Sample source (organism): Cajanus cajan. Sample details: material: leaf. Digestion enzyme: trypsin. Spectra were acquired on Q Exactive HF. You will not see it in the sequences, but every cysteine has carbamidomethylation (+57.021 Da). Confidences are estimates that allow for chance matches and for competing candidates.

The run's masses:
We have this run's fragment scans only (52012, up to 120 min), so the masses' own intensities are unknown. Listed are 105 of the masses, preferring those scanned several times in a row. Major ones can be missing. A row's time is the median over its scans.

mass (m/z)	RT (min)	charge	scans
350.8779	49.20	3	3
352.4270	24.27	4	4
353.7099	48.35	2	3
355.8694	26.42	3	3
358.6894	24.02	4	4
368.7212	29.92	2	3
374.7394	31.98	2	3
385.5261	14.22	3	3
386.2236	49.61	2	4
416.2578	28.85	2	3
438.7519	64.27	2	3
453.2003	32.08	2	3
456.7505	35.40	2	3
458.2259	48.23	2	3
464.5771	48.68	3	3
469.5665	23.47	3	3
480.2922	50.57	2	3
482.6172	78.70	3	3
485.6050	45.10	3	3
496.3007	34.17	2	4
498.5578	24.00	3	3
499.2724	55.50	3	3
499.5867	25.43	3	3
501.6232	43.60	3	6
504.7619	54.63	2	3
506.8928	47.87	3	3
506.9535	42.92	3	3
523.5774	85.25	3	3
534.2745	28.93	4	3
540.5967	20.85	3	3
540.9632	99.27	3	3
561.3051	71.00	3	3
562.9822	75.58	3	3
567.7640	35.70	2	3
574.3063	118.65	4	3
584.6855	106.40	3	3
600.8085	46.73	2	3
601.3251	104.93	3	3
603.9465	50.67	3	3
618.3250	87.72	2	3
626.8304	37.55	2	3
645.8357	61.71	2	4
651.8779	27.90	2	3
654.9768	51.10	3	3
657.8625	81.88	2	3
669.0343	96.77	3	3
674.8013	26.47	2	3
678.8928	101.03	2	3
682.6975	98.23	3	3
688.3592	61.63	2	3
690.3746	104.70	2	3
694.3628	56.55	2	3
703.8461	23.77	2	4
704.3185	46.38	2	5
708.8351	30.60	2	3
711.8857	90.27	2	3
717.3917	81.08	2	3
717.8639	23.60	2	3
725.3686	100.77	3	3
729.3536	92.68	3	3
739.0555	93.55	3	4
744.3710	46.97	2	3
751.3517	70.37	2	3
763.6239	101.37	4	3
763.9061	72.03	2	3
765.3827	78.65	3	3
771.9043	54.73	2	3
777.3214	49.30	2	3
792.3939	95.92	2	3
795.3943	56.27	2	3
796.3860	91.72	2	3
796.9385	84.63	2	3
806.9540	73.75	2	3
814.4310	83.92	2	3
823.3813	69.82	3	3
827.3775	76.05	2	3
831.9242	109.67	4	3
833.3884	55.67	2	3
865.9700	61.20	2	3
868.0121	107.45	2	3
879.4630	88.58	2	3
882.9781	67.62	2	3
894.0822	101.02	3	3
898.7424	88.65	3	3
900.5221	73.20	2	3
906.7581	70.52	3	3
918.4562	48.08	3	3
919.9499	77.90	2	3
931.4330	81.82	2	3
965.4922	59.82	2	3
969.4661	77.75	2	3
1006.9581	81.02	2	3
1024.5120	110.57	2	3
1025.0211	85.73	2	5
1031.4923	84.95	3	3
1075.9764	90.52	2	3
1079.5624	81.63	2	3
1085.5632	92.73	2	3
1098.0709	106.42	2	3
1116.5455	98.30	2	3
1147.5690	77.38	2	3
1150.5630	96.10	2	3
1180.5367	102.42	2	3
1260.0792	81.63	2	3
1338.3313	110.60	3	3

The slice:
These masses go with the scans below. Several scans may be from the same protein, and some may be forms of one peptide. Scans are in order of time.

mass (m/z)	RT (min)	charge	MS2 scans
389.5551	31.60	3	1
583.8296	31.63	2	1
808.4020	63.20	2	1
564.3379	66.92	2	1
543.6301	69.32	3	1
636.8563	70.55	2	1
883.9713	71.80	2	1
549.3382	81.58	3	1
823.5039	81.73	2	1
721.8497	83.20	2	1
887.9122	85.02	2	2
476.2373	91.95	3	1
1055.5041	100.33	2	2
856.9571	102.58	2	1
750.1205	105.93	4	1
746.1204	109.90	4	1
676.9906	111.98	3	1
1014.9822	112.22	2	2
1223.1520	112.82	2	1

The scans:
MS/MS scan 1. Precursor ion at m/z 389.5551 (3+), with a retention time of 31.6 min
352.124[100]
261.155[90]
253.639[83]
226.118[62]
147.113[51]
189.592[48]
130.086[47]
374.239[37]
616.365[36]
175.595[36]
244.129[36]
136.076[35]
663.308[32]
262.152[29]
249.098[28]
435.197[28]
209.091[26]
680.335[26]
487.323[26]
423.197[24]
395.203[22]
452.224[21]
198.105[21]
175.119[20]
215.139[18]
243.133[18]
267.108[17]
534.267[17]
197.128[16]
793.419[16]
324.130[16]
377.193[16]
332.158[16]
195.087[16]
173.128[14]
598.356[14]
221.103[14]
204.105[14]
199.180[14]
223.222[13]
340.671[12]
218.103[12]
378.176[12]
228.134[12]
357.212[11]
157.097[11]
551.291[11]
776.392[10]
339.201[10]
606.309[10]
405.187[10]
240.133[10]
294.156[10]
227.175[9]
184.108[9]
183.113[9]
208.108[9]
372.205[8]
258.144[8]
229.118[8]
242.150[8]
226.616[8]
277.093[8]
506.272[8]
Interpreted peaks: y1-17 130.086, y1 147.113, int. GV 157.097, b3-17^2 189.592, int. HG 195.087, b3^2 198.105, int. LL-28 199.180, int. EL-28 215.139, b4-17^2 218.103, b4^2 226.616, int. LL 227.175, int. LN 228.134, int. VE 229.118, b2-18 240.133, int. EL 243.133, y2-17 244.129, int. EH-18 249.098, b2 258.144, y2 261.155, int. EH 267.108, int. HGV 294.156, int. EHG 324.130, b6-17^2 332.158, b6^2 340.671, y3-17 357.212, y3 374.239, b3-18 377.193, b3-17 378.176, b3 395.203, int. EHGV 423.197, b4-17 435.197, b4 452.224, y4 487.323, b5-17 534.267, b5 551.291, y5-18 598.356, y5 616.365, b6-17 663.308, b6 680.335, b7-17 776.392, b7 793.419
Match: KEHGVELLNK, 0.99
Source protein: peptidylprolyl isomerase (KK1_046615, A0A151QQR2)

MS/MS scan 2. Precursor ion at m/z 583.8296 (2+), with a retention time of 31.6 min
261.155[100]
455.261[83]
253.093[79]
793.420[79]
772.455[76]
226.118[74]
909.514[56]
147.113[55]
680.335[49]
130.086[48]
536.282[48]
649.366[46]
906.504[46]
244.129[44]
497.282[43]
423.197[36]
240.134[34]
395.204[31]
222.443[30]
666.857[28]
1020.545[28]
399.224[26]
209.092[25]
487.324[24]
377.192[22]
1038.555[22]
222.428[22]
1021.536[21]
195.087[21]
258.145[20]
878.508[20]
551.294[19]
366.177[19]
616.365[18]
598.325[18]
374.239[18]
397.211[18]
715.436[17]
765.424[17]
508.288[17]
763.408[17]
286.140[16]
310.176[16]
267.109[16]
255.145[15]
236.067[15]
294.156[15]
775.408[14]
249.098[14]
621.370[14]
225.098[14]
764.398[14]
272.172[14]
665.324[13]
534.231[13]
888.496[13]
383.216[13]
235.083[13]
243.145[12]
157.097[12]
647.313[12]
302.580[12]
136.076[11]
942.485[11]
Same neutral mass as scan 1, at another charge and at about the same time. The peaks in common include that scan's b5, b6, b7, y1, y2, y3, y4 and y5.
Interpreted peaks: y1-17 130.086, y1 147.113, int. GV 157.097, int. HG 195.087, b2-18 240.134, y2-18 243.145, y2-17 244.129, int. EH-18 249.098, b2 258.145, y2 261.155, int. EH 267.109, int. GVE 286.140, int. HGV 294.156, y3 374.239, b3-18 377.192, b3 395.204, b7^2 397.211, int. GVEL 399.224, int. EHGV 423.197, y8^2 455.261, y4 487.324, b5 551.294, y5 616.365, b6 680.335, y6 715.436, a7 765.424, y7 772.455, b7-18 775.408, b7 793.420, a8 878.508, b8-18 888.496, b8 906.504, y8 909.514, b9 1020.545, y9-17 1021.536, y9 1038.555
Match: KEHGVELLNK, 0.99
Source protein: peptidylprolyl isomerase (KK1_046615, A0A151QQR2)

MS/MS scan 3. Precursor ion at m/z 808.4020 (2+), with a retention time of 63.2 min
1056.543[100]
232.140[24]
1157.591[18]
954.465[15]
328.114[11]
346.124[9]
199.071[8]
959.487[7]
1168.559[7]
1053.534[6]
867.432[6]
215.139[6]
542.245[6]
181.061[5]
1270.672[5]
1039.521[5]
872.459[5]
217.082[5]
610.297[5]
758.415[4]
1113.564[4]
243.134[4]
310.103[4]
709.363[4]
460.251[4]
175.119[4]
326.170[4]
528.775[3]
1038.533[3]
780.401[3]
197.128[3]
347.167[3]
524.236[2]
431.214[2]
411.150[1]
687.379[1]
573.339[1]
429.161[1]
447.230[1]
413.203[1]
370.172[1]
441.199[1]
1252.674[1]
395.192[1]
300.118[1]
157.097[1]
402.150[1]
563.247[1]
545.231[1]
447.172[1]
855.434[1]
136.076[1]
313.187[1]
Interpreted peaks: y1 175.119, int. LT-18 197.128, b2-18 199.071, int. LT 215.139, b2 217.082, y2 232.140, int. EL 243.134, b3-18 328.114, b3 346.124, y3 347.167, int. PSNA 370.172, int. SELT 431.214, b4-18 441.199, y4 460.251, y10^2 528.775, b5-18 542.245, y5 573.339, y6 687.379, y7 758.415, y8-17 855.434, y8 872.459, y9 959.487, y10-18 1038.533, y10-17 1039.521, y10 1056.543, y11 1157.591, y12-18 1252.674, y12 1270.672
Match: ESELTPSNANILDGR, 0.99
Source protein: peptidylprolyl isomerase (KK1_046615, A0A151QQR2)

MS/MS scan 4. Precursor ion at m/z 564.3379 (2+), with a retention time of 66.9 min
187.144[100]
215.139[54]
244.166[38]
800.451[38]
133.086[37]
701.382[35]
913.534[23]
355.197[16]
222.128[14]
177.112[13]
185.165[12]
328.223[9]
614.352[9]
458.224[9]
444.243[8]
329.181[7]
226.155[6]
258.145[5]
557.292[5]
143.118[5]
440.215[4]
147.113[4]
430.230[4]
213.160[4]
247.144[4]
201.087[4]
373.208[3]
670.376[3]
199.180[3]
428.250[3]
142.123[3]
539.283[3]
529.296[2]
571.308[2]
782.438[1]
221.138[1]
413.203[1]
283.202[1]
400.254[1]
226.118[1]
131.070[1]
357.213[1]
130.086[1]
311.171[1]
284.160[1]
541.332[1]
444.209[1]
Interpreted peaks: y1-17 130.086, y1 147.113, int. IV-28 185.165, a2 187.144, int. AE 201.087, int. IV 213.160, b2 215.139, y2-18 226.155, y2 244.166, int. SGL 258.145, b3 328.223, int. SGLA 329.181, y3-18 355.197, int. IVSG 357.213, y3 373.208, y4 444.243, y6 614.352, y7 701.382, y8-18 782.438, y8 800.451, y9 913.534
Match: TLIVSGLAEPK, 0.99
Source protein: peptidylprolyl isomerase (KK1_046615, A0A151QQR2)

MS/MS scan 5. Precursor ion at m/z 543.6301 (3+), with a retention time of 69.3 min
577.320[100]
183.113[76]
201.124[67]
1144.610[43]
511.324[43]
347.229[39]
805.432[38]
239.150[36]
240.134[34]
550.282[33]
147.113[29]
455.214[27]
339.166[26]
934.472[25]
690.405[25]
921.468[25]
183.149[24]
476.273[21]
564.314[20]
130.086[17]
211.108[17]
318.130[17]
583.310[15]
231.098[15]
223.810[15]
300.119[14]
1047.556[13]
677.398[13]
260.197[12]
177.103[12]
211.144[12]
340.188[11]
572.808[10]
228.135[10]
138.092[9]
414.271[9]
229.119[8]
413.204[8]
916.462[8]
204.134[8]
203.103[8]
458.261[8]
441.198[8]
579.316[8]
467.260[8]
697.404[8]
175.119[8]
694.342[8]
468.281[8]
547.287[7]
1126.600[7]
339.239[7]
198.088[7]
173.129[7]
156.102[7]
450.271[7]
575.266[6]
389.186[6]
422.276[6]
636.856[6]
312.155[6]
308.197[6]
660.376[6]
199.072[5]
Interpreted peaks: y1-17 130.086, y1 147.113, int. PL-28 183.149, a2 201.124, int. TE-28 203.103, b2-18 211.108, int. PL 211.144, int. VQ 228.135, b2 229.119, int. TE 231.098, y2 260.197, int. TES-18 300.119, int. TES 318.130, b3-18 339.166, int. KPL 339.239, int. PLE 340.188, y3 347.229, int. PLED 455.214, y4-18 458.261, b4-18 467.260, int. KPLE 468.281, y4 476.273, b5-18 564.314, y10^2 572.808, y5 577.320, y11^2 636.856, b6-18 677.398, y6 690.405, y7 805.432, y8-18 916.462, b8-18 921.468, y8 934.472, y9 1047.556, y10-18 1126.600, y10 1144.610
Match: EVQKPLEDITESLK, 0.99
Source protein: peptidylprolyl isomerase (KK1_046615, A0A151QQR2)

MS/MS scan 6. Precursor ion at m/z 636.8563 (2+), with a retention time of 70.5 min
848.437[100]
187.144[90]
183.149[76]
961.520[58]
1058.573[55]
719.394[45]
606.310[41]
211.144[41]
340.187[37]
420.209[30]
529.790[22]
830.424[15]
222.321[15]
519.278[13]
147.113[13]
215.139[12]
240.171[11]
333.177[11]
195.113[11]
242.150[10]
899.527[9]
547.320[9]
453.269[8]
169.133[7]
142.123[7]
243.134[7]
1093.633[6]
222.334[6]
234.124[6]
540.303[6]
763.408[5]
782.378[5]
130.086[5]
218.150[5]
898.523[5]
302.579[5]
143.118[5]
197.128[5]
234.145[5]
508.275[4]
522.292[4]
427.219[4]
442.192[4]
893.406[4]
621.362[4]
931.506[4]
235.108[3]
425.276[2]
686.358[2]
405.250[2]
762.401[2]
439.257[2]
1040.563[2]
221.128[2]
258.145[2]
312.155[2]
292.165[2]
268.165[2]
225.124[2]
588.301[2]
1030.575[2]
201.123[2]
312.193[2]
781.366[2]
Interpreted peaks: y1-17 130.086, y1 147.113, int. IP-28 183.149, a2 187.144, b2-18 197.128, int. IS 201.123, int. IP 211.144, b2 215.139, int. LE-18 225.124, int. LE 243.134, y2-18 258.145, b3 312.193, y3 333.177, int. PLE 340.187, y4 420.209, b4 425.276, int. IPLE 453.269, y5 519.278, y10^2 529.790, int. PLEIS 540.303, y6-18 588.301, y6 606.310, y7 719.394, y8-18 830.424, y8 848.437, y9 961.520, y10-18 1040.563, y10 1058.573
Match: TIPLEISVSGEK, 0.99
Source protein: peptidylprolyl isomerase (KK1_046615, A0A151QQR2)

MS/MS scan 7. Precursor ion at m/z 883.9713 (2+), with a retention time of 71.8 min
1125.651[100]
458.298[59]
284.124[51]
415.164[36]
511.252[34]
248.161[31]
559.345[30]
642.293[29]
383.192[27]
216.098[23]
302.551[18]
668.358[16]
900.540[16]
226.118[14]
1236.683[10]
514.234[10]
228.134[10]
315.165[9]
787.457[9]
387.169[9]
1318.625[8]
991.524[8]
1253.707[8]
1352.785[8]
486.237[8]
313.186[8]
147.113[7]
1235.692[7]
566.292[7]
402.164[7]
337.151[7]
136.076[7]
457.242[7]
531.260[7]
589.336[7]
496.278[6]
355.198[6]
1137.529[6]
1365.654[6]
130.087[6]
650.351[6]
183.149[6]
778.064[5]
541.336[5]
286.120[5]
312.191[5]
Interpreted peaks: y1-17 130.087, y1 147.113, int. QP 226.118, int. VQ 228.134, y2 248.161, int. PGE 284.124, b3 286.120, int. TPI 312.191, int. PGEV 383.192, a4 387.169, b4 415.164, y4 458.298, a5 486.237, int. PGEVQ 511.252, b5 514.234, y5-18 541.336, y5 559.345, b6 642.293, int. PQLEVT 668.358, y7 787.457, y8 900.540, y10 1125.651, y11-18 1235.692, y11-17 1236.683, y11 1253.707, y12 1352.785
Match: MPGEVQPQLEVTPITK, 0.99
Source protein: Uncharacterized protein (KK1_017343, A0A151T6W3)

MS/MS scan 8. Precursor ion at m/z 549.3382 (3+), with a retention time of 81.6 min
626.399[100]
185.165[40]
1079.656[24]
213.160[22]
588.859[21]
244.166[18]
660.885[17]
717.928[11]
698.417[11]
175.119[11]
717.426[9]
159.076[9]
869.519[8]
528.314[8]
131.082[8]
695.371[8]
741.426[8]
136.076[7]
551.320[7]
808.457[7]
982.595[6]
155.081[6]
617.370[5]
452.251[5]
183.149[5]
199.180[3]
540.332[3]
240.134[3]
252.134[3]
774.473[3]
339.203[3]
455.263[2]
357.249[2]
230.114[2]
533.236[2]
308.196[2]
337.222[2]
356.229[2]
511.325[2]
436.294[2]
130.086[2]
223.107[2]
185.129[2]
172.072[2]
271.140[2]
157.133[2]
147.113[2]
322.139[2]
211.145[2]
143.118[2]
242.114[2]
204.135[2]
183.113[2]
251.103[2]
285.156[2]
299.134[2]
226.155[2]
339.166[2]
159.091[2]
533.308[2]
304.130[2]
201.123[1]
Interpreted peaks: int. GP 155.081, int. AL-28 157.133, y1 175.119, int. IS-18 183.113, int. PI-28 183.149, int. AL 185.129, a2 185.165, int. IS 201.123, int. PI 211.145, b2 213.160, int. SGP 242.114, int. GPP 252.134, int. PPI 308.196, int. SGPP 339.166, int. PGAL 339.203, int. PPIK 436.294, y10^2 540.332, int. PPIKD 551.320, y11^2 588.859, y12^2 617.370, y6 626.399, y13^2 660.885, y14^2 717.426, y14^2+i 717.928, y7 741.426, y8 869.519, y9 982.595, y10 1079.656
Match: VLISGPPIKDPGALLR, 0.99
Source protein: peptidylprolyl isomerase (KK1_046615, A0A151QQR2)

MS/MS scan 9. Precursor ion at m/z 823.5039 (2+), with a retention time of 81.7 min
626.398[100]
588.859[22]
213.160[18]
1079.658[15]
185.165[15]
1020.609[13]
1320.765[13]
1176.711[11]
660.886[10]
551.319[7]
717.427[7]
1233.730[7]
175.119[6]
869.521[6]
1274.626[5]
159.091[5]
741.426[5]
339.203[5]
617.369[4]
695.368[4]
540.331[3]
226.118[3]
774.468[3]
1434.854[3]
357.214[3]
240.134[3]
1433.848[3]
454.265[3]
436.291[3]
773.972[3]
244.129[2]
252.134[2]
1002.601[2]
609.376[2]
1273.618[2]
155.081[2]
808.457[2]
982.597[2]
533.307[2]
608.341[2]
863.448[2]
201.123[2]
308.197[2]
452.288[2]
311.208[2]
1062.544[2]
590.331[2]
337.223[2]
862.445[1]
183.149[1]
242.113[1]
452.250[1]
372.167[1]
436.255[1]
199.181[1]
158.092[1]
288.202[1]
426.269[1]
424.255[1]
Same neutral mass as scan 8, in a different charge state and at about the same time. The peaks in common include scan 8's y8, y9, y10, y10^2, y11^2, y12^2, y13^2 and y14^2.
Interpreted peaks: int. GP 155.081, y1-17 158.092, y1 175.119, a2 185.165, int. IS 201.123, b2 213.160, int. PGA 226.118, int. SGP 242.113, int. KD 244.129, int. GPP 252.134, y2 288.202, int. PPI 308.197, int. PGAL 339.203, int. IKD 357.214, int. PPIK 436.291, b5-18 452.288, int. PIKD 454.265, y10^2 540.331, int. PPIKD 551.319, y11^2 588.859, int. PIKDPG 608.341, y6-17 609.376, y12^2 617.369, y6 626.398, y13^2 660.886, y14^2 717.427, y7 741.426, y15^2 773.972, y15^2+i 774.468, y8 869.521, y9 982.597, b10-18 1002.601, b10 1020.609, y10 1079.658, y11 1176.711, y12 1233.730, y13 1320.765, y14 1433.848, y14+i 1434.854
Match: VLISGPPIKDPGALLR, 0.99
Source protein: peptidylprolyl isomerase (KK1_046615, A0A151QQR2)

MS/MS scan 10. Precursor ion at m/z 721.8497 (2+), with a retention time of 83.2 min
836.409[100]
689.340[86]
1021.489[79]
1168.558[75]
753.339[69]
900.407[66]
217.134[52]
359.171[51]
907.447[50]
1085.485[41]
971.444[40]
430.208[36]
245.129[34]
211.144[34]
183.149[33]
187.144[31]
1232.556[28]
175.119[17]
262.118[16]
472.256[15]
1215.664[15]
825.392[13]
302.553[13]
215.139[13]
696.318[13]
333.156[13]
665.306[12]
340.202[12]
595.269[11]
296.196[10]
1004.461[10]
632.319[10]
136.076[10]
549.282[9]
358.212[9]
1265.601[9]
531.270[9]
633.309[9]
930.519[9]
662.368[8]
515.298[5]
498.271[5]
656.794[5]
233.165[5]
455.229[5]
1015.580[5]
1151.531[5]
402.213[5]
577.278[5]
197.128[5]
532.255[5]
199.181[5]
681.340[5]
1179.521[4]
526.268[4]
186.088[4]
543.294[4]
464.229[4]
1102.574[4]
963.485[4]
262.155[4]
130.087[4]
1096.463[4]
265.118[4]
Interpreted peaks: y1 175.119, a2 183.149, b2 211.144, int. FNA 333.156, b3-18 340.202, b3 358.212, int. PFN 359.171, int. PFNA 430.208, b4-17 455.229, y4 464.229, b4 472.256, a5 515.298, b5-17 526.268, y5-64 531.270, b5 543.294, int. PFNAF 577.278, y5 595.269, y6-64 632.319, y12-64^2 633.309, y12-17^2 656.794, y12^2 665.306, y7-64 689.340, y6 696.318, y7 753.339, y8-64 836.409, y8 900.407, y9-64 907.447, y9 971.444, y10-64 1021.489, y10 1085.485, y11-64 1168.558, y11 1232.556
Match: LPFNAFGTMAM[+15.9949]AR, 0.95
Source protein: peptidylprolyl isomerase (KK1_046615, A0A151QQR2)

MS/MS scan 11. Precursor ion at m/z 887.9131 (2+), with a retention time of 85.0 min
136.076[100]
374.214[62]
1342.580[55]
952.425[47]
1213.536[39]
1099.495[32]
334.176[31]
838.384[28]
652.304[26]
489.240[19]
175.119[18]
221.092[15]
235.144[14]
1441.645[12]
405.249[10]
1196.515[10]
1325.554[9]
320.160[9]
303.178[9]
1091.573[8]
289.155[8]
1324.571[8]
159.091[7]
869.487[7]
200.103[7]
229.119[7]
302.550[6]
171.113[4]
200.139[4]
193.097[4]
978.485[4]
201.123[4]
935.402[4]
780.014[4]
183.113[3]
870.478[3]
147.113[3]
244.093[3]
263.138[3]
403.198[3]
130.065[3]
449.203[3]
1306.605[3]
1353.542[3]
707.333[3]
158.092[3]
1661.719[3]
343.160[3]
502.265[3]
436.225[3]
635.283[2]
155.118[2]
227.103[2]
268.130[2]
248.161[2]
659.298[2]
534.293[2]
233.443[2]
Interpreted peaks: immonium Y 136.076, y1-17 158.092, immonium W 159.091, b2 171.113, y1 175.119, int. GY-28 193.097, int. AGA 200.103, int. VE-28 201.123, int. GY 221.092, int. VE 229.119, int. YV-28 235.144, int. EN 244.093, int. YV 263.138, y3 303.178, int. GYV 320.160, b3 334.176, int. VEN 343.160, y4 374.214, int. GYVE 449.203, y5 489.240, y6-17 635.283, y6 652.304, b6-17 659.298, y7 838.384, y8-17 935.402, y8 952.425, y9 1099.495, y10-17 1196.515, y10 1213.536, y11-18 1324.571, y11-17 1325.554, y11 1342.580, y12 1441.645, y14 1661.719
Match: IGYVENFNWYDAGAR, 0.99
Source protein: Chlorophyll a-b binding protein, chloroplastic (KK1_002042, A0A151SLZ0)

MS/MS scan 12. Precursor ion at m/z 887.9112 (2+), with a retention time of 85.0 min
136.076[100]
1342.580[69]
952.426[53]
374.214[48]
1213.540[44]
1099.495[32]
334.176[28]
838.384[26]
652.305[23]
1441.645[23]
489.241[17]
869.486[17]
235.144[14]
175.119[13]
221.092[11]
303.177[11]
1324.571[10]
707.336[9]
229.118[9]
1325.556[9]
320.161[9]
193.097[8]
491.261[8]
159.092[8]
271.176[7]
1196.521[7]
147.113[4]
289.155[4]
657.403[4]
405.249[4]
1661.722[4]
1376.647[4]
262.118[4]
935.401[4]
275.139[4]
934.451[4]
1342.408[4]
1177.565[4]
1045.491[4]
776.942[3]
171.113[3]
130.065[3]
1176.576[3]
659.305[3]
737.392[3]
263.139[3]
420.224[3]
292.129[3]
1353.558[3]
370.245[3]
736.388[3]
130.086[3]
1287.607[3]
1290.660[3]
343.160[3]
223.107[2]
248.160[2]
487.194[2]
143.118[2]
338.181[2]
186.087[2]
Same precursor as scan 11 and at about the same time. The peaks in common include that scan's y6, y7, y8, y9, y10, y11, y12 and y14.
Interpreted peaks: immonium Y 136.076, a2 143.118, immonium W 159.092, b2 171.113, y1 175.119, int. GY-28 193.097, int. GY 221.092, int. VE 229.118, int. YV-28 235.144, int. NF 262.118, int. YV 263.139, y3 303.177, int. GYV 320.161, b3 334.176, int. VEN 343.160, y4 374.214, y5 489.241, y6 652.305, b6-17 659.305, y7 838.384, y8-17 935.401, y8 952.426, y9 1099.495, y10-17 1196.521, y10 1213.540, y11-18 1324.571, y11-17 1325.556, y11 1342.580, y12 1441.645, y14 1661.722
Match: IGYVENFNWYDAGAR, 0.99
Source protein: Chlorophyll a-b binding protein, chloroplastic (KK1_002042, A0A151SLZ0)
Probable second peptide in the scan: VGAGLAENQNLSEAWSK (2+), giving y1 147.113, y3 420.224, y4 491.261, y6 707.336, y12 1376.647

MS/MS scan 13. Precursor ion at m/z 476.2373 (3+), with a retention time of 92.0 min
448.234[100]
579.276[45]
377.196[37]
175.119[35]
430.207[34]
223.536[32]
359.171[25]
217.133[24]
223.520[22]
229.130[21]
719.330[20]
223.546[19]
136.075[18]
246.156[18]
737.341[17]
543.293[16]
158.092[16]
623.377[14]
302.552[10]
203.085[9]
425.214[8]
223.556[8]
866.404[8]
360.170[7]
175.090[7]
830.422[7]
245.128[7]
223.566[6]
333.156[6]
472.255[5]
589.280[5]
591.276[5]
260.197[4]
Relative to scan 10, the neutral mass is about 15.99 Da lighter. The peaks in common include that scan's b4, b5 and y1. Moved by the same mass: scan 10's y4 to 448.234, y5 to 579.276, y7 to 737.341.
Interpreted peaks: y1-17 158.092, int. MA-28 175.090, y1 175.119, int. MA 203.085, int. PF-28 217.133, y2-17 229.130, int. PF 245.128, y2 246.156, int. FNA 333.156, int. PFN 359.171, y3-17 360.170, y3 377.196, int. PFNA 430.207, y4 448.234, b4 472.255, b5 543.293, y5 579.276, y7-18 719.330, y7 737.341, b8-18 830.422, y8-18 866.404
Match: LPFNAFGTMAMAR, 0.99
Source protein: peptidylprolyl isomerase (KK1_046615, A0A151QQR2)

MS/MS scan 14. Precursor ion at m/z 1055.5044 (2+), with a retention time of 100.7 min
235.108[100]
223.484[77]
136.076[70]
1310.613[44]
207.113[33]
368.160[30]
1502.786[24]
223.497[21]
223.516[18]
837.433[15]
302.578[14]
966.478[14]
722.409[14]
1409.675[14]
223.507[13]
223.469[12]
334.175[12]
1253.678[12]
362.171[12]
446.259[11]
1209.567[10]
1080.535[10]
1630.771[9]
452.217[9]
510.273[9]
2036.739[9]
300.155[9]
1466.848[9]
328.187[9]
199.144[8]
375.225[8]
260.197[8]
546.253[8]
Interpreted peaks: immonium Y 136.076, a2 207.113, b2 235.108, y2 260.197, int. LAD 300.155, b3 334.175, int. FGY 368.160, y3 375.225, y4 446.259, y6 722.409, y7 837.433, y8 966.478, y9 1080.535, y10 1209.567, y11 1310.613, y12 1409.675
Match: YAVFGYVTENEDYLADLK, 0.99
Source protein: peptidylprolyl isomerase (KK1_046615, A0A151QQR2)

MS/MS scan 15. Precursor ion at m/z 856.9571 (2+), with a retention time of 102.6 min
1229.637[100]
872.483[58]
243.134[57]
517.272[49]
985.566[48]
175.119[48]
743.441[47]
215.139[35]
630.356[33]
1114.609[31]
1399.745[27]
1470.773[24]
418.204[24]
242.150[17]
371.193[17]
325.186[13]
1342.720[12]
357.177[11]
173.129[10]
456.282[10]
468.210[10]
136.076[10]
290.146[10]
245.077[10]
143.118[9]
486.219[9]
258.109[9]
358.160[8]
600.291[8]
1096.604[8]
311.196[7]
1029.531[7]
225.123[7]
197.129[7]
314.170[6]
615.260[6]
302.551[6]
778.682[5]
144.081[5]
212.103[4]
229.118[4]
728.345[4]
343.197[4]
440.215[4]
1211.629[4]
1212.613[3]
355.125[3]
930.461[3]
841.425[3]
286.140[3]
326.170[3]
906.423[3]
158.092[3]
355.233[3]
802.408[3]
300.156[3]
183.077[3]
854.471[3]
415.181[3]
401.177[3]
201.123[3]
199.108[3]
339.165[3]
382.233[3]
Interpreted peaks: y1-17 158.092, y1 175.119, int. ID-28 201.123, a2 215.139, b2-18 225.123, int. ID 229.118, int. AGI 242.150, b2 243.134, int. DE 245.077, int. EAG 258.109, int. GID 286.140, y2 290.146, b3 314.170, a4 343.197, int. AGID 357.177, int. IDE 358.160, b4 371.193, y3-17 401.177, int. GIDE 415.181, y3 418.204, y4 517.272, y5 630.356, b7 728.345, y6 743.441, b8 841.425, y7-18 854.471, y7 872.483, y8 985.566, y9-18 1096.604, y9 1114.609, y10-18 1211.629, y10-17 1212.613, y10 1229.637, y11 1342.720, y12 1399.745, y13 1470.773
Match: LEAGIDELELIVQDR, 0.99
Source protein: peptidylprolyl isomerase (KK1_046615, A0A151QQR2)

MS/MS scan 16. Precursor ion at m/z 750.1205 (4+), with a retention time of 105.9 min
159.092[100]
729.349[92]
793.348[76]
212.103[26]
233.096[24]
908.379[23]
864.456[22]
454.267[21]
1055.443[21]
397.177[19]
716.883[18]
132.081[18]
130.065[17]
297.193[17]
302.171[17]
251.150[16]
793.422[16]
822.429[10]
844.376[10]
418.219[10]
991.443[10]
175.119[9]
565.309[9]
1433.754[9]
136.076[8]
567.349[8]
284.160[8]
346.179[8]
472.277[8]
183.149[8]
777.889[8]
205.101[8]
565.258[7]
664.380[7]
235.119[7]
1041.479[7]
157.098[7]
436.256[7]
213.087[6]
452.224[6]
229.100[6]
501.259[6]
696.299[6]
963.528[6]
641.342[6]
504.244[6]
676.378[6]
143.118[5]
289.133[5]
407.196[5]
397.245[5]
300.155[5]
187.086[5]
Interpreted peaks: immonium Y 136.076, int. VG 157.098, immonium W 159.092, y1 175.119, a2 183.149, int. NP 212.103, int. PD 213.087, int. PM 229.100, int. PH 235.119, int. HL 251.150, y6^2 397.177, y3 418.219, y4-64 501.259, y4 565.258, b6 676.378, y5 696.299, b13^2 716.883, y6-64 729.349, y6 793.348, b16^2 822.429, y7-64 844.376, y7 908.379, y17-18^2 991.443, y8 1055.443
Match: LPHLTNPKPDVGYPGGLWFDPMM[+15.9949]WGR, 0.80; else LPHLTNPKPDVGYPGGLWFDPM[+15.9949]MWGR, 0.10
Source protein: Chlorophyll a-b binding protein, chloroplastic (KK1_002042, A0A151SLZ0)

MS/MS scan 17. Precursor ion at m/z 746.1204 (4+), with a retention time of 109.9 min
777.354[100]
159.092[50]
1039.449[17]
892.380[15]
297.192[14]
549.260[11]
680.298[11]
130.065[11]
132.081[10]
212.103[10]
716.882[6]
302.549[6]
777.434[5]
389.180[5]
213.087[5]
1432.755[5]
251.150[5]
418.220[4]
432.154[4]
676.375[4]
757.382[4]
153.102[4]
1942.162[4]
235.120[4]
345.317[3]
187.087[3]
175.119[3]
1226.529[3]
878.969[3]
Interpreted peaks: immonium W 159.092, y1 175.119, int. NP 212.103, int. PD 213.087, int. PH 235.120, int. HL 251.150, y6^2 389.180, y3 418.220, y4 549.260, b6 676.375, y5 680.298, b13^2 716.882, y6 777.354, b17^2 878.969, y7 892.380, y8 1039.449, b13 1432.755
Match: LPHLTNPKPDVGYPGGLWFDPMMWGR, 0.90
Source protein: Chlorophyll a-b binding protein, chloroplastic (KK1_002042, A0A151SLZ0)

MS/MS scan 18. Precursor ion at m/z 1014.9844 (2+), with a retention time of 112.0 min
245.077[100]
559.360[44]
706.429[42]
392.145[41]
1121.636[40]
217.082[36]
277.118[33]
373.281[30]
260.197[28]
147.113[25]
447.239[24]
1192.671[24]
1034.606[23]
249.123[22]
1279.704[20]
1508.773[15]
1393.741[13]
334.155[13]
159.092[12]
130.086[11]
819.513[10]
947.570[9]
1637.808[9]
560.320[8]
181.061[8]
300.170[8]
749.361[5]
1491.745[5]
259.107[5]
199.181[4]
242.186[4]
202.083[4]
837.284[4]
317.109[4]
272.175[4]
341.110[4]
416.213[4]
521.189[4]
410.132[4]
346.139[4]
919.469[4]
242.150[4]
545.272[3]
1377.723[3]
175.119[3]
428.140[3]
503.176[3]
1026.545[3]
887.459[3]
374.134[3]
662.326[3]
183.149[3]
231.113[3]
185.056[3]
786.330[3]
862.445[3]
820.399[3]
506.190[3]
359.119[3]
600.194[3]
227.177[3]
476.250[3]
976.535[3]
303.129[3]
Interpreted peaks: y1-17 130.086, y1 147.113, immonium W 159.092, int. LL-28 199.181, int. NS 202.083, a2 217.082, int. LL 227.177, int. QI 242.150, y2-18 242.186, b2 245.077, int. EF-28 249.123, int. EF-18 259.107, y2 260.197, int. WL-28 272.175, int. EF 277.118, int. WL 300.170, int. SSQ 303.129, int. DNS 317.109, int. FW 334.155, int. EDN-18 341.110, int. EDN 359.119, y3 373.281, b3-18 374.134, b3 392.145, int. SSQI 416.213, int. IFW 447.239, int. SQIF 476.250, b4-18 503.176, int. FEDN 506.190, b4 521.189, y4 559.360, int. IFWL 560.320, y5 706.429, y6 819.513, b7 837.284, y7 947.570, y8 1034.606, y9 1121.636, y10 1192.671, y11 1279.704, y12 1393.741, y13-17 1491.745, y13 1508.773, y14 1637.808
Match: DEFEDNSASSQIFWLLK, 0.99
Source protein: peptidylprolyl isomerase (KK1_046615, A0A151QQR2)

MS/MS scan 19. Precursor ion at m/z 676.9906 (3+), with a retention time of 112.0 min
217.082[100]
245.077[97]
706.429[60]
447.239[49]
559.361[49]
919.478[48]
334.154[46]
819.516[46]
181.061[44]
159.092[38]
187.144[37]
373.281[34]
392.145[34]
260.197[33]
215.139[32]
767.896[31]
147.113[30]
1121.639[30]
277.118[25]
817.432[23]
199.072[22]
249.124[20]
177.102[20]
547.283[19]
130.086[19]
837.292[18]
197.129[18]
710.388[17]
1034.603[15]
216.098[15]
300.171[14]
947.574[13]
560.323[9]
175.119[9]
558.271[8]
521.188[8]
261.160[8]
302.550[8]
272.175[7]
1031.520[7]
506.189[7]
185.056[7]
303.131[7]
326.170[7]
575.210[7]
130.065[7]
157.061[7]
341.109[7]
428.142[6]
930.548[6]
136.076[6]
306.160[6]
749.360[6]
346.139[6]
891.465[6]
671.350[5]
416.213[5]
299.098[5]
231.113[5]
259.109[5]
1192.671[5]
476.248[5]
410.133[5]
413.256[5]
Same neutral mass as scan 18, at another charge and at about the same time. Recurring here: that scan's y3, y4, y5, y6, y7, y8, y9 and y10.
Interpreted peaks: y1-17 130.086, y1 147.113, immonium W 159.092, y3^2 187.144, int. SQ 216.098, a2 217.082, b2 245.077, int. EF-28 249.124, int. EF-18 259.109, y2 260.197, int. IF 261.160, int. WL-28 272.175, int. EF 277.118, int. WL 300.171, int. SSQ 303.131, int. FW-28 306.160, int. FW 334.154, y3 373.281, b3 392.145, int. WLL 413.256, int. SSQI 416.213, int. IFW 447.239, int. SQIF 476.248, int. FEDN 506.189, b4 521.188, y4 559.361, int. IFWL 560.323, y5 706.429, y6 819.516, b7 837.292, y7-17 930.548, y7 947.574, y8 1034.603, y9 1121.639, y10 1192.671
Match: DEFEDNSASSQIFWLLK, 0.99
Source protein: peptidylprolyl isomerase (KK1_046615, A0A151QQR2)

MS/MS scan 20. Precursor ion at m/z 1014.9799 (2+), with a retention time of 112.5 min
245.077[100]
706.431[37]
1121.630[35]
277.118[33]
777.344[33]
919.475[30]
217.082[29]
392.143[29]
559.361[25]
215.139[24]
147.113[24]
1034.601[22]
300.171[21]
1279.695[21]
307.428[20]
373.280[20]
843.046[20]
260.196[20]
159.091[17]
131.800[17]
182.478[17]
The same neutral mass as scan 19, in a different charge state. Shared peaks include scan 19's b3, y1, y2, y3, y4, y5, y8 and y9.
Interpreted peaks: y1 147.113, immonium W 159.091, a2 217.082, b2 245.077, y2 260.196, int. EF 277.118, int. WL 300.171, y3 373.280, b3 392.143, y4 559.361, y5 706.431, y8 1034.601, y9 1121.630, y11 1279.695
Match: DEFEDNSASSQIFWLLK, 0.99
Source protein: peptidylprolyl isomerase (KK1_046615, A0A151QQR2)

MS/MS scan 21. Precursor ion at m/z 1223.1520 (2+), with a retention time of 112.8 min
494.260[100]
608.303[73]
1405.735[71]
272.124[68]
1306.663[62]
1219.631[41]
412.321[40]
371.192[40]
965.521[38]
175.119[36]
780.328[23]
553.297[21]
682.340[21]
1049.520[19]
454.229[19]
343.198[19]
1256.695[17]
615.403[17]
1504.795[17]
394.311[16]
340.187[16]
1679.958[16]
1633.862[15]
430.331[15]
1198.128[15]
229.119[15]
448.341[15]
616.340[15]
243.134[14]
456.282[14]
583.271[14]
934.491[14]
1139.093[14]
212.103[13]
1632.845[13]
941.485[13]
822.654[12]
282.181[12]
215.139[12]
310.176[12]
Interpreted peaks: int. NP 212.103, int. IE-28 215.139, int. LD 229.119, int. IE 243.134, b3 272.124, y2 310.176, a4 343.198, b4 371.192, y4 494.260, y5 608.303, b7-18 682.340, y8 934.491, b9 941.485, y9 1049.520, y11 1219.631, y12 1306.663, y13 1405.735, y14 1504.795, y15 1632.845, y15+i 1633.862
Match: VGDVIESIQVVSGLDNLVNPSYK, 0.99
Source protein: peptidylprolyl isomerase (KK1_046615, A0A151QQR2)

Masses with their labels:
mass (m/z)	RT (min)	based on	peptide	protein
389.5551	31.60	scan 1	KEHGVELLNK	peptidylprolyl isomerase (A0A151QQR2)
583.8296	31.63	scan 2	KEHGVELLNK	peptidylprolyl isomerase (A0A151QQR2)
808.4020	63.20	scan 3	ESELTPSNANILDGR	peptidylprolyl isomerase (A0A151QQR2)
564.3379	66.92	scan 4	TLIVSGLAEPK	peptidylprolyl isomerase (A0A151QQR2)
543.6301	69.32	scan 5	EVQKPLEDITESLK	peptidylprolyl isomerase (A0A151QQR2)
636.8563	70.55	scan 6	TIPLEISVSGEK	peptidylprolyl isomerase (A0A151QQR2)
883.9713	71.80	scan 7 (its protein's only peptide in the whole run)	MPGEVQPQLEVTPITK	Uncharacterized protein (A0A151T6W3) (rests on one peptide)
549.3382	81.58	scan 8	VLISGPPIKDPGALLR	peptidylprolyl isomerase (A0A151QQR2)
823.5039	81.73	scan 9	VLISGPPIKDPGALLR	peptidylprolyl isomerase (A0A151QQR2)
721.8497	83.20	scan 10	LPFNAFGTMAM[+15.9949]AR	peptidylprolyl isomerase (A0A151QQR2)
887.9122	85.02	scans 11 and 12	IGYVENFNWYDAGAR	Chlorophyll a-b binding protein, chloroplastic (A0A151SLZ0)
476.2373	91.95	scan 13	LPFNAFGTMAMAR	peptidylprolyl isomerase (A0A151QQR2)
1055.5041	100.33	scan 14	YAVFGYVTENEDYLADLK	peptidylprolyl isomerase (A0A151QQR2)
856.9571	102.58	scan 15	LEAGIDELELIVQDR	peptidylprolyl isomerase (A0A151QQR2)
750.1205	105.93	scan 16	LPHLTNPKPDVGYPGGLWFDPMM[+15.9949]WGR (site uncertain)	Chlorophyll a-b binding protein, chloroplastic (A0A151SLZ0)
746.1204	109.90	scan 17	LPHLTNPKPDVGYPGGLWFDPMMWGR	Chlorophyll a-b binding protein, chloroplastic (A0A151SLZ0)
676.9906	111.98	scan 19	DEFEDNSASSQIFWLLK	peptidylprolyl isomerase (A0A151QQR2)
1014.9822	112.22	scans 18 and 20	DEFEDNSASSQIFWLLK	peptidylprolyl isomerase (A0A151QQR2)
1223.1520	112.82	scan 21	VGDVIESIQVVSGLDNLVNPSYK	peptidylprolyl isomerase (A0A151QQR2)

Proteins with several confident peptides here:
- Scans 1, 2, 3, 4, 5, 6, 8, 9, 10, 13, 14, 15, 18, 19, 20 and 21: 11 peptides of peptidylprolyl isomerase (KK1_046615, A0A151QQR2). These scans cover residues 101-116, 128-141, 167-202, 326-337 and 357-442 of its 445 residues.
- Scans 11, 12, 16 and 17: 2 peptides of Chlorophyll a-b binding protein, chloroplastic (KK1_002042, A0A151SLZ0). These scans cover residues 121-135 and 175-200 of its 276 residues.